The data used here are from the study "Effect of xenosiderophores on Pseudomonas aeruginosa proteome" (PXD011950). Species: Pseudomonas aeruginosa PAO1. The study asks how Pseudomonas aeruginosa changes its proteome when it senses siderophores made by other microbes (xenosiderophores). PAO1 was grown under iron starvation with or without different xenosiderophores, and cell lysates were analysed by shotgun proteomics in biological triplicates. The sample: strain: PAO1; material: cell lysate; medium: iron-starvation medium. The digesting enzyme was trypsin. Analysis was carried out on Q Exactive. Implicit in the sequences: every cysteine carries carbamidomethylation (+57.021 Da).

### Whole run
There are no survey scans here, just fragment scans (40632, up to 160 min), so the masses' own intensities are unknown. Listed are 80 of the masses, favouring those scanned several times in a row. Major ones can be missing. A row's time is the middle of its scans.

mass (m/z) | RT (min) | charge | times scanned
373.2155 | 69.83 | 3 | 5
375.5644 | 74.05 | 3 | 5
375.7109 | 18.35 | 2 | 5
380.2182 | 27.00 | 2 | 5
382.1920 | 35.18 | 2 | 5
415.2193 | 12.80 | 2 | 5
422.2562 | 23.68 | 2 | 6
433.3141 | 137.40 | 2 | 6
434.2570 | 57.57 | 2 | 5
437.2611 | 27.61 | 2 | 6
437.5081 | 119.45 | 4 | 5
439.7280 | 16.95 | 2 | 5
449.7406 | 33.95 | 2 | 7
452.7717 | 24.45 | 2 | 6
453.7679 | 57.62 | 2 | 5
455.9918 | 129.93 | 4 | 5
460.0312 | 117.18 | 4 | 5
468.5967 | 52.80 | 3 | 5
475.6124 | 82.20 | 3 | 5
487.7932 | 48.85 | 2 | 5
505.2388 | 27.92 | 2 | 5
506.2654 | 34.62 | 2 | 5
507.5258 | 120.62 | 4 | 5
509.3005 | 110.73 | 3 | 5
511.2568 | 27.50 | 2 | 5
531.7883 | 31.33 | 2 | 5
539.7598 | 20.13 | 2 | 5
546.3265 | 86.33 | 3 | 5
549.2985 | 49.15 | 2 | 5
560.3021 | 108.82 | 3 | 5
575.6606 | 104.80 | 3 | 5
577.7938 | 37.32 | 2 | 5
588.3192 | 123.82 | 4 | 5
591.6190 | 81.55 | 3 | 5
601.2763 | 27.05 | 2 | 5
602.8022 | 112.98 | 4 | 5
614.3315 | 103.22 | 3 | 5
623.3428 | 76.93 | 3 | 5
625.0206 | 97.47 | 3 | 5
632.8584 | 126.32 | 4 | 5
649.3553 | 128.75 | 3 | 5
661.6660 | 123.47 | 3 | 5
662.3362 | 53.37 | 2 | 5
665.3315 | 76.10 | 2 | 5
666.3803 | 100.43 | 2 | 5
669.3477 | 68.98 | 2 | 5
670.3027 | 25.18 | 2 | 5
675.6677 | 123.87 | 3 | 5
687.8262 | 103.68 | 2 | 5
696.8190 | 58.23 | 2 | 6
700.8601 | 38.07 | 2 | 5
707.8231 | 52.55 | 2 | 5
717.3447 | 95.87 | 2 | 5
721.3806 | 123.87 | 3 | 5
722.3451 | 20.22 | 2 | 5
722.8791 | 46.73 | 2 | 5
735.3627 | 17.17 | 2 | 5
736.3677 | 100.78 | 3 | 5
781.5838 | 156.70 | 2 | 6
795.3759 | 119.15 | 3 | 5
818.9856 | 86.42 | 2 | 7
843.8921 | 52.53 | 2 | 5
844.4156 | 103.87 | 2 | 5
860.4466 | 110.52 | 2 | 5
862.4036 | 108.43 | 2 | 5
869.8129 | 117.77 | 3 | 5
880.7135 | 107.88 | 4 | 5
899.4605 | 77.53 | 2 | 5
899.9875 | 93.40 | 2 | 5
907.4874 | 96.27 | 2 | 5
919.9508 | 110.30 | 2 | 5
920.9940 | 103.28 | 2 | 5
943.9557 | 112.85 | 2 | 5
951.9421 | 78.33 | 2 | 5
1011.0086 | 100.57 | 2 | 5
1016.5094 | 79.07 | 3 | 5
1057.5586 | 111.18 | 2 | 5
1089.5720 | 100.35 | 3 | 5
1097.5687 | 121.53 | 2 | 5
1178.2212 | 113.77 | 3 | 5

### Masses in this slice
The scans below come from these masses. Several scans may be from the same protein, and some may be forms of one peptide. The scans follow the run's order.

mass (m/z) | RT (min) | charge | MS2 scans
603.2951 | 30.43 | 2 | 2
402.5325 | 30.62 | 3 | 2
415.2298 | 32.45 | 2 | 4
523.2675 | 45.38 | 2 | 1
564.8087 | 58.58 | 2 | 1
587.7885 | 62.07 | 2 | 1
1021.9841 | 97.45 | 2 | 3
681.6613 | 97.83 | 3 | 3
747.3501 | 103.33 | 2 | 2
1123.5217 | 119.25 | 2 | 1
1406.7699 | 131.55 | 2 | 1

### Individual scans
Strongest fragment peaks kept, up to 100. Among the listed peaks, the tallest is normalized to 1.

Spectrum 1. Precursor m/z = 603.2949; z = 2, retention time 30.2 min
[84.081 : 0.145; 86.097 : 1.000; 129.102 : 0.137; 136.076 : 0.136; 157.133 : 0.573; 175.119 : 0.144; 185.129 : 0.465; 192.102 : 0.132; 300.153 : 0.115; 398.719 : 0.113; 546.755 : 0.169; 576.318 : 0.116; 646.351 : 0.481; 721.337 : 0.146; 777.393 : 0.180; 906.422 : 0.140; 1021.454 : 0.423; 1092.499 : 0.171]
Putative peptide: IADEMANDKAK, very high
Protein: Probable carbamoyl transferase (PA2069, Q9I246)
What each peak is: 646.351 is y6+, 777.393 is y7+, 906.422 is y8+, 1021.454 is y9+, 1092.499 is y10+, 546.755 is y10++, 185.129 is b2+, 300.153 is b3+, 129.102 is y1-H2O+, 157.133 is a2+, 84.081 is imm. K-NH3, 86.097 is imm. L/I

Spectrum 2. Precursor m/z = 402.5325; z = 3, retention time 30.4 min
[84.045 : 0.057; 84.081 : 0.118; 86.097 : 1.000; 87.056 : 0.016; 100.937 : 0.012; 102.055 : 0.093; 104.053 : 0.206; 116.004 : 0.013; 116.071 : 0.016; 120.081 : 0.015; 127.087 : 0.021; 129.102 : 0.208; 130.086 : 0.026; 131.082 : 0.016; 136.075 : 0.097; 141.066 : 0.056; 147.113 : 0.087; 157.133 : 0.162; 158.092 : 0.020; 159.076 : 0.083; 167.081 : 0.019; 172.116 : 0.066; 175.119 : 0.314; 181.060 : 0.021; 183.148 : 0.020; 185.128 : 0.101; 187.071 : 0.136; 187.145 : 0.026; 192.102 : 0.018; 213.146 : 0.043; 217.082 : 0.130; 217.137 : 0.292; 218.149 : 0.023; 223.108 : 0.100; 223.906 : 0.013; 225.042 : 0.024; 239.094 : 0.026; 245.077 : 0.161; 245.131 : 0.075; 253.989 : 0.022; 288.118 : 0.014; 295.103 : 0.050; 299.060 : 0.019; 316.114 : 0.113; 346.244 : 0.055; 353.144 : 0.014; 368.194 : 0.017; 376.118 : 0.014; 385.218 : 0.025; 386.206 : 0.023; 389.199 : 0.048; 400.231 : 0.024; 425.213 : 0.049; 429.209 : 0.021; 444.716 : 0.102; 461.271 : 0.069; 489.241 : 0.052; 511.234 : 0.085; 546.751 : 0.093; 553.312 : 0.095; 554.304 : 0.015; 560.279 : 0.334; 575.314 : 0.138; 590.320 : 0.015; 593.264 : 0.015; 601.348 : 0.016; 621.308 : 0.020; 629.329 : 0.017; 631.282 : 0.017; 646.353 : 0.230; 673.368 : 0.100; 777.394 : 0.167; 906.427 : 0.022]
Same neutral mass as scan 1, at another charge and at about the same time. Shared peaks include that scan's b2+, y6+, y7+, y8+ and y10++.
Putative peptide: IADEMANDKAK, very high
Protein: Probable carbamoyl transferase (PA2069, Q9I246)
What each peak is: 147.113 is y1+, 218.149 is y2+, 346.244 is y3+, 461.271 is y4+, 575.314 is y5+, 646.353 is y6+, 777.394 is y7+, 389.199 is y7++, 906.427 is y8+, 511.234 is y9++, 546.751 is y10++, 185.128 is b2+, 631.282 is b6+, 129.102 is y1-H2O+, 130.086 is y1-NH3+, 629.329 is y6-NH3+, 444.716 is y8-H2O++, 157.133 is a2+, 159.076 is int. AD-CO, 187.071 is int. AD, 217.082 is int. DE-CO, 245.077 is int. DE, 316.114 is int. ADE, 376.118 is int. DEM, 429.209 is int. ANDK, 84.045 is imm. E-H2O, 84.081 is imm. K-NH3, 86.097 is imm. L/I, 87.056 is imm. N, 102.055 is imm. E, 104.053 is imm. M

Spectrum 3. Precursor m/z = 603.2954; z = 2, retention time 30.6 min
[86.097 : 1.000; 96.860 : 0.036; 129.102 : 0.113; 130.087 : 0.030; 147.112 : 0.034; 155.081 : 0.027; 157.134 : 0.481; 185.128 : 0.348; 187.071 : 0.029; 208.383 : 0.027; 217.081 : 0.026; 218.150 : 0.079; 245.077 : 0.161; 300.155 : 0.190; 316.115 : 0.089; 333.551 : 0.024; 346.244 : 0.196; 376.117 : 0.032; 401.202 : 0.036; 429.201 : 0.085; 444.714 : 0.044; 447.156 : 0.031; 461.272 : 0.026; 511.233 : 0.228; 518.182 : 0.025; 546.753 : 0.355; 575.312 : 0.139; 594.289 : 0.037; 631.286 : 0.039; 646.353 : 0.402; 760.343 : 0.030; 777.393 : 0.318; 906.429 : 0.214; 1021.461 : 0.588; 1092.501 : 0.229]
Same neutral mass as scan 2, in a different charge state and at about the same time. Shared peaks include scan 2's y3+, y4+, y5+, y6+, y7+, y8+, y9++ and y10++.
Putative peptide: IADEMANDKAK, very high
Protein: Probable carbamoyl transferase (PA2069, Q9I246)
What each peak is: 147.112 is y1+, 218.150 is y2+, 346.244 is y3+, 461.272 is y4+, 575.312 is y5+, 646.353 is y6+, 777.393 is y7+, 906.429 is y8+, 1021.461 is y9+, 511.233 is y9++, 1092.501 is y10+, 546.753 is y10++, 185.128 is b2+, 300.155 is b3+, 429.201 is b4+, 129.102 is y1-H2O+, 130.087 is y1-NH3+, 444.714 is y8-H2O++, 157.134 is a2+, 401.202 is a4+, 594.289 is p-H2O++, 187.071 is int. AD, 217.081 is int. DE-CO, 245.077 is int. DE, 316.115 is int. ADE, 376.117 is int. DEM, 447.156 is int. ADEM, 86.097 is imm. L/I

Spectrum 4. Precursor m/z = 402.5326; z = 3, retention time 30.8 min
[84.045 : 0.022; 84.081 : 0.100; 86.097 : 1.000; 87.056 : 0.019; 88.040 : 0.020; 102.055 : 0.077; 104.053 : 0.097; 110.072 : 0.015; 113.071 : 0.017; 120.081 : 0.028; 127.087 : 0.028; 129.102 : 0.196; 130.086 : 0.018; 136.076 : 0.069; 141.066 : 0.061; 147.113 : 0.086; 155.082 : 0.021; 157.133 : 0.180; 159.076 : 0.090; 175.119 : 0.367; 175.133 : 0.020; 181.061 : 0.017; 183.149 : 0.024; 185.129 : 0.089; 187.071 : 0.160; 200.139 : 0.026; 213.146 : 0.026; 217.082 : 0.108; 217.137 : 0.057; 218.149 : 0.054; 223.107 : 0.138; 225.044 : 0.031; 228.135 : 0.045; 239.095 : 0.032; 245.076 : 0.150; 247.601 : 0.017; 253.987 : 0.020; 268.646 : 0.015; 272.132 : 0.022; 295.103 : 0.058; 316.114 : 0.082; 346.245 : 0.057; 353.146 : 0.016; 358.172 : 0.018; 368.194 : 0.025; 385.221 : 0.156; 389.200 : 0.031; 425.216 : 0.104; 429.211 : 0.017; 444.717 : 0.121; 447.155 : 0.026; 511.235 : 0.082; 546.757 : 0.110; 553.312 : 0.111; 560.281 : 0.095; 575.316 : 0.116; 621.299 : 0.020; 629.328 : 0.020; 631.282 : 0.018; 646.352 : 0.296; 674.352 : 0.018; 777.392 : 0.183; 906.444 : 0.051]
The same neutral mass as scan 3, at another charge and at about the same time. Recurring here: that scan's y2+, y3+, y5+, y6+, y7+, y8+, y9++ and y10++.
Putative peptide: IADEMANDKAK, very high
Protein: Probable carbamoyl transferase (PA2069, Q9I246)
What each peak is: 147.113 is y1+, 218.149 is y2+, 346.245 is y3+, 575.316 is y5+, 646.352 is y6+, 777.392 is y7+, 389.200 is y7++, 906.444 is y8+, 511.235 is y9++, 546.757 is y10++, 185.129 is b2+, 631.282 is b6+, 129.102 is y1-H2O+, 130.086 is y1-NH3+, 200.139 is y2-H2O+, 629.328 is y6-NH3+, 444.717 is y8-H2O++, 157.133 is a2+, 159.076 is int. AD-CO, 187.071 is int. AD, 217.082 is int. DE-CO, 245.076 is int. DE, 316.114 is int. ADE, 358.172 is int. NDK, 429.211 is int. ANDK, 447.155 is int. ADEM, 84.045 is imm. E-H2O, 84.081 is imm. K-NH3, 86.097 is imm. L/I, 87.056 is imm. N, 88.040 is imm. D, 102.055 is imm. E, 104.053 is imm. M

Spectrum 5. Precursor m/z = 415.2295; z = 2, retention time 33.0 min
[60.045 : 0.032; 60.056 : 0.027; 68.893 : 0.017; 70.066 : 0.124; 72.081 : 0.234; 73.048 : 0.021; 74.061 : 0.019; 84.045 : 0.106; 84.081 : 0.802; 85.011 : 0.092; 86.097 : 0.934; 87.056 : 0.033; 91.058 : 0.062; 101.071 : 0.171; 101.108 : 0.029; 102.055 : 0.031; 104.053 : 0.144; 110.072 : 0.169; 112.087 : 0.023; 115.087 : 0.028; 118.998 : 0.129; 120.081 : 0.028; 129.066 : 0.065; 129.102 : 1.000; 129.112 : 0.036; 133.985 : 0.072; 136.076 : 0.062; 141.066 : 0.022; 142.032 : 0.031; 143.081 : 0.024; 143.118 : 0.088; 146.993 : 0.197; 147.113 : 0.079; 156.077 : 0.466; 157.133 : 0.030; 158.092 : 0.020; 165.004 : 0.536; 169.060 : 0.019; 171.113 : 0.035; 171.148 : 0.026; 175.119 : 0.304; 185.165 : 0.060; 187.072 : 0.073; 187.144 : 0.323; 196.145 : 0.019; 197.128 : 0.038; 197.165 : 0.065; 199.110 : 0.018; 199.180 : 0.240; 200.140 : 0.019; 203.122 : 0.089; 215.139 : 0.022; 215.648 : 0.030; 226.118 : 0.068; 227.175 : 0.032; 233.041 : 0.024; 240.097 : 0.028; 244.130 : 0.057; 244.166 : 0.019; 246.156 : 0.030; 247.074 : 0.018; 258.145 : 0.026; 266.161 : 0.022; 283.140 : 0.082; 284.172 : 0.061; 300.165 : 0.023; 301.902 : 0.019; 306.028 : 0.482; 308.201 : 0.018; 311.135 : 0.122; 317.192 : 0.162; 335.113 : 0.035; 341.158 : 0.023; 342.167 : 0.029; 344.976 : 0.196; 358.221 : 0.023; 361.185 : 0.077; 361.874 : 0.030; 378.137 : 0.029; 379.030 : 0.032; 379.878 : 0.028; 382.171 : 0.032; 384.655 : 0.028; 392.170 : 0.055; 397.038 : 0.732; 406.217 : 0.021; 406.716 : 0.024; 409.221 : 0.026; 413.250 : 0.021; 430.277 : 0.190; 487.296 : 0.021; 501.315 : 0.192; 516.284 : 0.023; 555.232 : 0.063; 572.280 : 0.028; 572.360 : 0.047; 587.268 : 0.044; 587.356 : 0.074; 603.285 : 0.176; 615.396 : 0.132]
Putative peptide: EGAAAIAAR, very high
Protein: Probable chemotaxis transducer (PA4290, Q9HWB0)
What each peak is: 175.119 is y1+, 246.156 is y2+, 317.192 is y3+, 430.277 is y4+, 501.315 is y5+, 187.072 is b2+, 158.092 is y1-NH3+, 300.165 is y3-NH3+, 413.250 is y4-NH3+, 169.060 is b2-H2O+, 240.097 is b3-H2O+, 311.135 is b4-H2O+, 382.171 is b5-H2O+, 102.055 is a1+, 406.716 is p-NH3++, 84.045 is imm. E-H2O, 86.097 is imm. L/I, 112.087 is imm. R-NH3, 129.112 is imm. R

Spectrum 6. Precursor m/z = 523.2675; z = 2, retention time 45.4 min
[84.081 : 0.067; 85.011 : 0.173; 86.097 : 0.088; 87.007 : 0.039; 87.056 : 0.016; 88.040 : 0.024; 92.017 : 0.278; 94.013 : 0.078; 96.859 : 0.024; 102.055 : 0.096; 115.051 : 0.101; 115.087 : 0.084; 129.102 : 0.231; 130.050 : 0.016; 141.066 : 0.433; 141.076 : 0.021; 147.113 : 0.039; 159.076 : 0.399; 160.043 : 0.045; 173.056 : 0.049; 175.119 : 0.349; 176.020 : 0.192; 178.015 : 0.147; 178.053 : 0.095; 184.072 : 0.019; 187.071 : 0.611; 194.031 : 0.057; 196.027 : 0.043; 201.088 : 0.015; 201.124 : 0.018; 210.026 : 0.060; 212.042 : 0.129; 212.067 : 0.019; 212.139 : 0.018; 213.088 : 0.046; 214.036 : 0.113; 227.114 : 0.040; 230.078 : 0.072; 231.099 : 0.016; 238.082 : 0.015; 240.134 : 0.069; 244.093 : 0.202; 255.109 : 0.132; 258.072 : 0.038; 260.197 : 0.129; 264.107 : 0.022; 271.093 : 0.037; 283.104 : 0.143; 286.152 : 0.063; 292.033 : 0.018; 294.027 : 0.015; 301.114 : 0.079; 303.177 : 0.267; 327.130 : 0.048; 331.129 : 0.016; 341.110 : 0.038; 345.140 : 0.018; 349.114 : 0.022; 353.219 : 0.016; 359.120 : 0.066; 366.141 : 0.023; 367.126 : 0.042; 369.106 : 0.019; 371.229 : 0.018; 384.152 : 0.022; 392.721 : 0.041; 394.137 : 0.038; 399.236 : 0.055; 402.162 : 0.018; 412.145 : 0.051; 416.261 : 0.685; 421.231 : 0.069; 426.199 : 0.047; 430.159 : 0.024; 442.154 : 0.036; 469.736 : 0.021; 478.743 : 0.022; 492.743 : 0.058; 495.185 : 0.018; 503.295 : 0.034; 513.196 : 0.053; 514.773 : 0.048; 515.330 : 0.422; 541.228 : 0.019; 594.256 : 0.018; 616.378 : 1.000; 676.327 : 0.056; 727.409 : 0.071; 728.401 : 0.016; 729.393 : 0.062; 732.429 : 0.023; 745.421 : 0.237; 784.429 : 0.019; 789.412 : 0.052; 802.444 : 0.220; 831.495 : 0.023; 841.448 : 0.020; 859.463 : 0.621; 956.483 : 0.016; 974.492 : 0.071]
Putative peptide: ADGGETVLQR, very high
Protein: Probable carbamoyl transferase (PA2069, Q9I246)
What each peak is: 175.119 is y1+, 303.177 is y2+, 416.261 is y3+, 515.330 is y4+, 616.378 is y5+, 745.421 is y6+, 802.444 is y7+, 859.463 is y8+, 974.492 is y9+, 187.071 is b2+, 244.093 is b3+, 301.114 is b4+, 430.159 is b5+, 286.152 is y2-NH3+, 399.236 is y3-NH3+, 727.409 is y6-H2O+, 784.429 is y7-H2O+, 392.721 is y7-H2O++, 841.448 is y8-H2O+, 421.231 is y8-H2O++, 956.483 is y9-H2O+, 478.743 is y9-H2O++, 283.104 is b4-H2O+, 412.145 is b5-H2O+, 513.196 is b6-H2O+, 159.076 is a2+, 402.162 is a5+, 87.056 is int. GG-CO, 115.051 is int. GG, 173.056 is int. DG, 201.124 is int. TV, 213.088 is int. ET-H2O, 230.078 is int. DGG, 231.099 is int. ET, 345.140 is int. GGET, 359.120 is int. DGGE, 86.097 is imm. L/I, 88.040 is imm. D, 102.055 is imm. E

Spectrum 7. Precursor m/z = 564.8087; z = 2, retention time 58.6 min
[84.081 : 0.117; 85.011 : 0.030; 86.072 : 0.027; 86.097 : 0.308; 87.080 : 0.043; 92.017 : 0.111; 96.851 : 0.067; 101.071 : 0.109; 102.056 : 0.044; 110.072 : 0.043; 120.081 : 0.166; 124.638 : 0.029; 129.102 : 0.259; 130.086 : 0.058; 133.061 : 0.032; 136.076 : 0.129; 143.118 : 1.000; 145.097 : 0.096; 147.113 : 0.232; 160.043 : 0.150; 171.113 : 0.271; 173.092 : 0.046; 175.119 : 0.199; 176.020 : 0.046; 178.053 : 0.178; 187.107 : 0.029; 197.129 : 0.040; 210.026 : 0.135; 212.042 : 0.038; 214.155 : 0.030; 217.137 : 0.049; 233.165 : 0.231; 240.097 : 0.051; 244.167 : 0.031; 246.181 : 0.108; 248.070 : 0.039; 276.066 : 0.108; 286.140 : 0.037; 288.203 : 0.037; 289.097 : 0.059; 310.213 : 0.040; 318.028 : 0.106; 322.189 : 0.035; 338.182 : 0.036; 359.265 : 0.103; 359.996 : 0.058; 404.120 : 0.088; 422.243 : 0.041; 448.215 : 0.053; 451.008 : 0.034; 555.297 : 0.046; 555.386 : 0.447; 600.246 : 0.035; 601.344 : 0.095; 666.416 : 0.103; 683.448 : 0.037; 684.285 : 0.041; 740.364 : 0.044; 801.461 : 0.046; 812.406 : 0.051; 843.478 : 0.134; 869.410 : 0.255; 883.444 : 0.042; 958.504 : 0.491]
Putative peptide: AVDCQPVLVK, very high
Protein: D-glycero-beta-D-manno-heptose-1,7-bisphosphate 7-phosphatase (gmhB, Q9I7C0)
What each peak is: 147.113 is y1+, 246.181 is y2+, 359.265 is y3+, 555.386 is y5+, 683.448 is y6+, 843.478 is y7+, 422.243 is y7++, 958.504 is y8+, 171.113 is b2+, 286.140 is b3+, 883.444 is b8+, 129.102 is y1-H2O+, 130.086 is y1-NH3+, 666.416 is y6-NH3+, 143.118 is a2+, 197.129 is int. PV, 248.070 is int. DC-CO, 276.066 is int. DC, 289.097 is int. CQ, 310.213 is int. PVL, 84.081 is imm. K-NH3, 86.097 is imm. L/I, 101.071 is imm. Q

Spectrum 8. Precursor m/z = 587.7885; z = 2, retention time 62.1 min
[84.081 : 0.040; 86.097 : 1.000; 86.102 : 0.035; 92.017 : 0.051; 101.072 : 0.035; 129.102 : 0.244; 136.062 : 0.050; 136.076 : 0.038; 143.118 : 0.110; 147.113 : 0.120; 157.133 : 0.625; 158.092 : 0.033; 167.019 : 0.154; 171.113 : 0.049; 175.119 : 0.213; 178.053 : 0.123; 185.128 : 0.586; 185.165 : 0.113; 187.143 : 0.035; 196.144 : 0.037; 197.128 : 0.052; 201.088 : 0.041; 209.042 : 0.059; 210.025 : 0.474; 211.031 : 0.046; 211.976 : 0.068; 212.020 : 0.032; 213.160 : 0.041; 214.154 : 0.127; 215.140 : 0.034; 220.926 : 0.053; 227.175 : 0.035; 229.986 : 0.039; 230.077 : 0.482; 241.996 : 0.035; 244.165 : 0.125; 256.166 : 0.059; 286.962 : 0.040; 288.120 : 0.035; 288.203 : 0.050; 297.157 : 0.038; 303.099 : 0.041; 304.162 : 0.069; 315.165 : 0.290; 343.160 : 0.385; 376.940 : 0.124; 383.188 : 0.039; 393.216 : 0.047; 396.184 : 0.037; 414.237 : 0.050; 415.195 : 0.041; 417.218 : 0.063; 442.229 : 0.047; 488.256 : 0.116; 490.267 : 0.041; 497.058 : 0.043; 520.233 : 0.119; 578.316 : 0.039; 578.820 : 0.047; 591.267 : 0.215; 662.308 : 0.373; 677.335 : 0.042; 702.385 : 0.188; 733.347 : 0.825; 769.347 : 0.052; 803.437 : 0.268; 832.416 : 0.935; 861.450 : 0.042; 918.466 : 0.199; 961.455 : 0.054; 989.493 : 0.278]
Putative peptide: DGGIVAAASEER, very high
Protein: Probable carbamoyl transferase (PA2069, Q9I246)
What each peak is: 175.119 is y1+, 304.162 is y2+, 520.233 is y4+, 591.267 is y5+, 662.308 is y6+, 733.347 is y7+, 832.416 is y8+, 230.077 is b3+, 343.160 is b4+, 442.229 is b5+, 158.092 is y1-NH3+, 415.195 is y3-H2O+, 315.165 is a4+, 414.237 is a5+, 143.118 is int. GI-CO, 171.113 is int. GI, 185.165 is int. IV-CO, 213.160 is int. IV, 288.120 is int. ASE, 86.097 is imm. L/I

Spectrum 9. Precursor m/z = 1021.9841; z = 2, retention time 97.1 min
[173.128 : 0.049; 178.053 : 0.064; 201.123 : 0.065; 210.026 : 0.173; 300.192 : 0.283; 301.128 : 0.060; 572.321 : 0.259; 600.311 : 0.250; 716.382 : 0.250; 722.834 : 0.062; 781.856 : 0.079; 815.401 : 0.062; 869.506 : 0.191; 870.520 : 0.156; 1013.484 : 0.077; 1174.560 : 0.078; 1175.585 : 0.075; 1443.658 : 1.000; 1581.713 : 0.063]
Putative peptide: SIVYHPGDASANDWLNQR, high
Protein: Probable carbamoyl transferase (PA2069, Q9I246)
What each peak is: 716.382 is y5+, 1174.560 is y10+, 1443.658 is y13+, 201.123 is b2+, 300.192 is b3+, 600.311 is b5+, 781.856 is y14-H2O++, 173.128 is a2+, 572.321 is a5+, 301.128 is int. YH

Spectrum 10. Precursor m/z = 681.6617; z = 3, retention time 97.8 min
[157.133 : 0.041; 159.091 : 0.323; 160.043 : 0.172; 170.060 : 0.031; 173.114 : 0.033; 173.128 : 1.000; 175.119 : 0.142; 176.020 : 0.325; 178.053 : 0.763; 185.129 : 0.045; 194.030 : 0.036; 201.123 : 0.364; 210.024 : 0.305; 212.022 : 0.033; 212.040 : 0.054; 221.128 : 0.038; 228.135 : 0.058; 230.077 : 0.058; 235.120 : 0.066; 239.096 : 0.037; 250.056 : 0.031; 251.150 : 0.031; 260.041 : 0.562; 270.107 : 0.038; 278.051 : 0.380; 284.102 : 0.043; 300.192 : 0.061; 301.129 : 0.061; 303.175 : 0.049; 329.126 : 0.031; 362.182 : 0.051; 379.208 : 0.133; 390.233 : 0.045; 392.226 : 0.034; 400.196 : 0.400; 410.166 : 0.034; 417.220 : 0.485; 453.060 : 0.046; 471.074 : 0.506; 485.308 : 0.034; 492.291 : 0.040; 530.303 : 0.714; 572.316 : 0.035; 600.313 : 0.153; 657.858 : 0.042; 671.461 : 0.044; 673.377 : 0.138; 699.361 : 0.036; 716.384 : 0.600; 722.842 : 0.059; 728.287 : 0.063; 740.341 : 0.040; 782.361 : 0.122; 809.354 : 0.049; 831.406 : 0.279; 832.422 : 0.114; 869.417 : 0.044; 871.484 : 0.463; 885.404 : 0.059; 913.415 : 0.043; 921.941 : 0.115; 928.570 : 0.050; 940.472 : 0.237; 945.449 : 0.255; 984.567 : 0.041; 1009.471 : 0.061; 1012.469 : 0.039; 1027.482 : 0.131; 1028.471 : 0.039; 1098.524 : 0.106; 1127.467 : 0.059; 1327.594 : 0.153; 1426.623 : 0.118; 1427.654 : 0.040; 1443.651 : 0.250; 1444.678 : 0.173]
Same neutral mass as scan 9, at another charge. Shared peaks include scan 9's b2+, b3+, b5+, y5+ and y13+.
Putative peptide: SIVYHPGDASANDWLNQR, very high
Protein: Probable carbamoyl transferase (PA2069, Q9I246)
What each peak is: 175.119 is y1+, 303.175 is y2+, 417.220 is y3+, 530.303 is y4+, 716.384 is y5+, 831.406 is y6+, 945.449 is y7+, 1443.651 is y13+, 921.941 is y16++, 201.123 is b2+, 300.192 is b3+, 600.313 is b5+, 869.417 is b8+, 1027.482 is b10+, 1098.524 is b11+, 1327.594 is b13+, 400.196 is y3-NH3+, 699.361 is y5-NH3+, 1426.623 is y13-NH3+, 782.361 is y14-NH3++, 913.415 is y16-NH3++, 1009.471 is b10-H2O+, 173.128 is a2+, 572.316 is a5+, 228.135 is int. LN, 230.077 is int. ND, 235.120 is int. HP, 270.107 is int. PGD, 301.129 is int. YH, 159.091 is imm. W

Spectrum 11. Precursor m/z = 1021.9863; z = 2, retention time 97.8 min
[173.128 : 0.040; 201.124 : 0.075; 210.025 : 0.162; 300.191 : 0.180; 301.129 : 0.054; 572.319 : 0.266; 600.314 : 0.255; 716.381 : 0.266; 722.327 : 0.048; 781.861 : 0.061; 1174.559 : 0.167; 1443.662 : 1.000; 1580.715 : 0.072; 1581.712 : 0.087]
Same precursor as scan 9. Recurring here: scan 9's b2+, b3+, b5+, y5+, y10+ and y13+.
Putative peptide: SIVYHPGDASANDWLNQR, high
Protein: Probable carbamoyl transferase (PA2069, Q9I246)
What each peak is: 716.381 is y5+, 1174.559 is y10+, 1443.662 is y13+, 722.327 is y13++, 1580.715 is y14+, 201.124 is b2+, 300.191 is b3+, 600.314 is b5+, 781.861 is y14-H2O++, 173.128 is a2+, 572.319 is a5+, 301.129 is int. YH, 1581.712 is y14+ M+1

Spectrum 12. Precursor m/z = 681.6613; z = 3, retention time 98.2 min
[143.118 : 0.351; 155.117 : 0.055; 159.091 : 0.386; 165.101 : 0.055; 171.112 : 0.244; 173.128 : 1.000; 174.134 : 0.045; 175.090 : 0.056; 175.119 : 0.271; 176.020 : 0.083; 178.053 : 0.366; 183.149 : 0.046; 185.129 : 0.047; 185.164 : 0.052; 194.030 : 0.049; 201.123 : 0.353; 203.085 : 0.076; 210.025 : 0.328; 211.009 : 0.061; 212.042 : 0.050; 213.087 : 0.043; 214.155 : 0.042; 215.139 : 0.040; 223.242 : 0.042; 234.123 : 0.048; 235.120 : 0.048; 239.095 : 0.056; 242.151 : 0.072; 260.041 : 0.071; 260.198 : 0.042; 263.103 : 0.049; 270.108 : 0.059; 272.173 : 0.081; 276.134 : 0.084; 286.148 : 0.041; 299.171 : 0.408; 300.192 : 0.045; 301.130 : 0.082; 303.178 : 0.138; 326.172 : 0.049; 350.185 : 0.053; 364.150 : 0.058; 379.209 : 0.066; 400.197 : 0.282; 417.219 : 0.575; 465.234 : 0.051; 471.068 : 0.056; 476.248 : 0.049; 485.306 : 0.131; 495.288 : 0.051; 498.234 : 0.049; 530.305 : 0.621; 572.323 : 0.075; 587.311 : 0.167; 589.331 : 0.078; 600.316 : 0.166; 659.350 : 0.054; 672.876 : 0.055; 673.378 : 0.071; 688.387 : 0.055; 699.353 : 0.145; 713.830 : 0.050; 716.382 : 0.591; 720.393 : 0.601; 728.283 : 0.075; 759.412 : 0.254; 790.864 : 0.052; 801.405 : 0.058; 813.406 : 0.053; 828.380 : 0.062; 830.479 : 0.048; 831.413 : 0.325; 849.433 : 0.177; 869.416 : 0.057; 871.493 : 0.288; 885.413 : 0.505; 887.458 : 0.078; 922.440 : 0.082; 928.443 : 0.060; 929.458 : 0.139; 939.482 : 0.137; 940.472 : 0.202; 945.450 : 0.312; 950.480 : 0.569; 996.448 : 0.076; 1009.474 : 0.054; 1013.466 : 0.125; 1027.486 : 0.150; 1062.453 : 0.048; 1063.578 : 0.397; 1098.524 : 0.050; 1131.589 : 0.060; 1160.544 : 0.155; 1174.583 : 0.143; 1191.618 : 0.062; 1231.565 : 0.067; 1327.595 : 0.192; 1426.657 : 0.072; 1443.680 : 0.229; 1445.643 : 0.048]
The same precursor as scan 10 and at about the same time. Recurring here: scan 10's b13+, y1+, y2+, y3+, y4+, y5+, y6+ and y7+.
Putative peptide: SIVYHPGDASANDWLNQR, very high
Protein: Probable carbamoyl transferase (PA2069, Q9I246)
What each peak is: 175.119 is y1+, 303.178 is y2+, 417.219 is y3+, 530.305 is y4+, 716.382 is y5+, 831.413 is y6+, 945.450 is y7+, 790.864 is y14++, 201.123 is b2+, 300.192 is b3+, 600.316 is b5+, 869.416 is b8+, 1027.486 is b10+, 1098.524 is b11+, 1327.595 is b13+, 286.148 is y2-NH3+, 400.197 is y3-NH3+, 699.353 is y5-NH3+, 350.185 is y5-NH3++, 813.406 is y6-H2O+, 922.440 is b9-H2O+, 1009.474 is b10-H2O+, 173.128 is a2+, 572.323 is a5+, 235.120 is int. HP, 270.108 is int. PGD, 301.130 is int. YH, 159.091 is imm. W, 174.134 is a2+ M+1

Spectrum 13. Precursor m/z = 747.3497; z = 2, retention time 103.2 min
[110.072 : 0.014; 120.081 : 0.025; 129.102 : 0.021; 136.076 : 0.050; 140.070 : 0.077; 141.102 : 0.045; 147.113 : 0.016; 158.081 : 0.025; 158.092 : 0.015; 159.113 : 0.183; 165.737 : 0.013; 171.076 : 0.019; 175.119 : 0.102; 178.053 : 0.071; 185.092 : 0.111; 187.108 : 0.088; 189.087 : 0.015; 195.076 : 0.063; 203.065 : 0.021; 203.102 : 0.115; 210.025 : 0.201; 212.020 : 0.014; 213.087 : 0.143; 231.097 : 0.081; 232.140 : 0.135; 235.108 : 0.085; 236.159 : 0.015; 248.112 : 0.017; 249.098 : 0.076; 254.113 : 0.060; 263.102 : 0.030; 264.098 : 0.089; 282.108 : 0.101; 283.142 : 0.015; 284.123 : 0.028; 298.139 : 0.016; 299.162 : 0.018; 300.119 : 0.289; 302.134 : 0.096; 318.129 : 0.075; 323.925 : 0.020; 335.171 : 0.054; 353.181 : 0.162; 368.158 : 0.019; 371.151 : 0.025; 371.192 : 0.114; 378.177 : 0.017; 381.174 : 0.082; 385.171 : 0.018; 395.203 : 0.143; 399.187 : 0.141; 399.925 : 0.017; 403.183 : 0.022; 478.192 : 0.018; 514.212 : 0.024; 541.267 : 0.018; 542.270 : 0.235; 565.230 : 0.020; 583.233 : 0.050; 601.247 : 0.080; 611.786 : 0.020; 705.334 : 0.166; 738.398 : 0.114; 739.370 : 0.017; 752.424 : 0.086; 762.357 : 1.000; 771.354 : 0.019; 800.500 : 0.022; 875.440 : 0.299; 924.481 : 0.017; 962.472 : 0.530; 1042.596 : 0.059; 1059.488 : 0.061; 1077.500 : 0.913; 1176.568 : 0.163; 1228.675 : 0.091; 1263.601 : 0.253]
Putative peptide: ETSVDSLGYFYGR, very high
Protein: Probable carbamoyl transferase (PA2069, Q9I246)
What each peak is: 175.119 is y1+, 232.140 is y2+, 395.203 is y3+, 542.270 is y4+, 705.334 is y5+, 762.357 is y6+, 875.440 is y7+, 962.472 is y8+, 1077.500 is y9+, 1176.568 is y10+, 1263.601 is y11+, 231.097 is b2+, 318.129 is b3+, 158.092 is y1-NH3+, 378.177 is y3-NH3+, 1059.488 is y9-H2O+, 213.087 is b2-H2O+, 300.119 is b3-H2O+, 399.187 is b4-H2O+, 514.212 is b5-H2O+, 601.247 is b6-H2O+, 771.354 is b8-H2O+, 203.102 is a2+, 159.113 is int. SV-CO, 171.076 is int. TS-H2O, 187.108 is int. SV, 189.087 is int. TS, 203.065 is int. DS, 284.123 is int. SVD-H2O, 302.134 is int. SVD, 368.158 is int. GYF, 403.183 is int. TSVD, 120.081 is imm. F, 136.076 is imm. Y

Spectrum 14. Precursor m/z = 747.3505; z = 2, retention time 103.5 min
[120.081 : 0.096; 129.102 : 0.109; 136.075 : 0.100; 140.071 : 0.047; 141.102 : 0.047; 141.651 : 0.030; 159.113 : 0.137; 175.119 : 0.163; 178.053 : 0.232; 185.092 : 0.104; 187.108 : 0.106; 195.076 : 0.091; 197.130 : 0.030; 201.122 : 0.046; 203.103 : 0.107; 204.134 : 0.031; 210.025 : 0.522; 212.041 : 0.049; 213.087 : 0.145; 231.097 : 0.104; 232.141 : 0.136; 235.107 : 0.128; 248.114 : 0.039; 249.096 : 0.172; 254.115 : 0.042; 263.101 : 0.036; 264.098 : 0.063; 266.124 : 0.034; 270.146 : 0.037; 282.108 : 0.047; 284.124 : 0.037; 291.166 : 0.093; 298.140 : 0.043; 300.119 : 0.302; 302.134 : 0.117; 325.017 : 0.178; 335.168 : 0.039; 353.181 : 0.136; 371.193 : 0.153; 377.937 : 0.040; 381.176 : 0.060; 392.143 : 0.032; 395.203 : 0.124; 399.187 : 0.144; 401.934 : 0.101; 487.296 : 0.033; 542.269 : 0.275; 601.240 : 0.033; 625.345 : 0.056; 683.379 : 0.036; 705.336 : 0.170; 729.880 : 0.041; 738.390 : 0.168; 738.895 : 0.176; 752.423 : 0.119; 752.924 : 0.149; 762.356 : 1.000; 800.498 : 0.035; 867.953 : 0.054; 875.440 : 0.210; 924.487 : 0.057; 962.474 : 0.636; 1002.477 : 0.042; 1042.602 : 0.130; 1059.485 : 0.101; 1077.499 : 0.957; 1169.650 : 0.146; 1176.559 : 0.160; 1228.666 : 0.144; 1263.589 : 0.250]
Same precursor as scan 13 and at about the same time. Recurring here: scan 13's y4+, y5+, y6+, y7+, y8+, y9+, y10+ and y11+.
Putative peptide: ETSVDSLGYFYGR, very high
Protein: Probable carbamoyl transferase (PA2069, Q9I246)
What each peak is: 175.119 is y1+, 232.141 is y2+, 395.203 is y3+, 542.269 is y4+, 705.336 is y5+, 762.356 is y6+, 875.440 is y7+, 962.474 is y8+, 1077.499 is y9+, 1176.559 is y10+, 1263.589 is y11+, 231.097 is b2+, 1059.485 is y9-H2O+, 213.087 is b2-H2O+, 300.119 is b3-H2O+, 399.187 is b4-H2O+, 601.240 is b6-H2O+, 203.103 is a2+, 159.113 is int. SV-CO, 187.108 is int. SV, 201.122 is int. SL, 284.124 is int. SVD-H2O, 302.134 is int. SVD, 120.081 is imm. F, 136.075 is imm. Y

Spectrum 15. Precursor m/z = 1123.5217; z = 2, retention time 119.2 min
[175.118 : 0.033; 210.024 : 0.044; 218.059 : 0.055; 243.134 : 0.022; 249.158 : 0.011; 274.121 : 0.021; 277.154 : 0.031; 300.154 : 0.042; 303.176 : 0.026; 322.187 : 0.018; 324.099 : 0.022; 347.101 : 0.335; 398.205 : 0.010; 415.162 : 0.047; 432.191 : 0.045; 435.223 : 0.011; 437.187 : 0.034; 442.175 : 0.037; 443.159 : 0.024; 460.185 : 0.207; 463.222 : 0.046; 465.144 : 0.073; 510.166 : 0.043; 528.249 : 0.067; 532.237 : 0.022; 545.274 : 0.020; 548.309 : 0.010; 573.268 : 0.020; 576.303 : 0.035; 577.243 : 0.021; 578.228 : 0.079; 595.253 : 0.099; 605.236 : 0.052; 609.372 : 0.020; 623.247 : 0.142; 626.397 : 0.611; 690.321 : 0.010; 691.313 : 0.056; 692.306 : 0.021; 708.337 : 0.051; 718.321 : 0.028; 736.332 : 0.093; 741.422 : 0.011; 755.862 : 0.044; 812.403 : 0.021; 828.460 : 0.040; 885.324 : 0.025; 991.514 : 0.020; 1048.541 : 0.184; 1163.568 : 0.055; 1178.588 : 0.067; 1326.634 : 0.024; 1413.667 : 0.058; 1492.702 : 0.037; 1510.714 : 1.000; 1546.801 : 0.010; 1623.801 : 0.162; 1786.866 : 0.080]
Putative peptide: CGELYLPSYDGYSDPLLQR, very high
Protein: Probable carbamoyl transferase (PA2069, Q9I246)
What each peak is: 175.118 is y1+, 303.176 is y2+, 626.397 is y5+, 741.422 is y6+, 828.460 is y7+, 991.514 is y8+, 1048.541 is y9+, 1163.568 is y10+, 1326.634 is y11+, 1413.667 is y12+, 1510.714 is y13+, 755.862 is y13++, 1623.801 is y14+, 812.403 is y14++, 1786.866 is y15+, 218.059 is b2+, 347.101 is b3+, 460.185 is b4+, 623.247 is b5+, 736.332 is b6+, 609.372 is y5-NH3+, 1492.702 is y13-H2O+, 442.175 is b4-H2O+, 605.236 is b5-H2O+, 718.321 is b6-H2O+, 432.191 is a4+, 595.253 is a5+, 708.337 is a6+, 243.134 is int. EL, 249.158 is int. LY-CO, 277.154 is int. LY, 300.154 is int. GEL

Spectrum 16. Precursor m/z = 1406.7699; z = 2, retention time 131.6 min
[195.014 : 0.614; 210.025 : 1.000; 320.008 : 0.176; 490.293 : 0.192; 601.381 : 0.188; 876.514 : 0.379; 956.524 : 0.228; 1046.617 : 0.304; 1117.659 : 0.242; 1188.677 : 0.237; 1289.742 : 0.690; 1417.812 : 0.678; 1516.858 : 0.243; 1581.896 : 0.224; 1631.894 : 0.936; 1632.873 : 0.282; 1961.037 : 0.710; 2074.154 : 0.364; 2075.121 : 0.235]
Putative peptide: unknown

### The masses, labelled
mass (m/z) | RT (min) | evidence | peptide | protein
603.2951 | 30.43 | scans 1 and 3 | IADEMANDKAK | Probable carbamoyl transferase (Q9I246)
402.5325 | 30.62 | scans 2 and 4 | IADEMANDKAK | Probable carbamoyl transferase (Q9I246)
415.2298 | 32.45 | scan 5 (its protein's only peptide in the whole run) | EGAAAIAAR | Probable chemotaxis transducer (Q9HWB0) (rests on one peptide)
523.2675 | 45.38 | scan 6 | ADGGETVLQR | Probable carbamoyl transferase (Q9I246)
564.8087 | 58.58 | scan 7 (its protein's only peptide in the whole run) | AVDCQPVLVK | gmhB (rests on one peptide)
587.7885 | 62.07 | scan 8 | DGGIVAAASEER | Probable carbamoyl transferase (Q9I246)
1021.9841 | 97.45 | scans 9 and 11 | SIVYHPGDASANDWLNQR | Probable carbamoyl transferase (Q9I246)
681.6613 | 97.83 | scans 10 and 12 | SIVYHPGDASANDWLNQR | Probable carbamoyl transferase (Q9I246)
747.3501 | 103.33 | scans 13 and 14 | ETSVDSLGYFYGR | Probable carbamoyl transferase (Q9I246)
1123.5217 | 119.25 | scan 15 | CGELYLPSYDGYSDPLLQR | Probable carbamoyl transferase (Q9I246)
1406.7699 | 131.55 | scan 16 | unlabelled | -

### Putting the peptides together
- Scans 1, 2, 3, 4, 6, 8, 9, 10, 11, 12, 13, 14 and 15: 6 peptides of Probable carbamoyl transferase (PA2069, Q9I246). These scans cover residues 19-30, 101-111, 171-193, 240-258 and 416-433 of its 574 residues.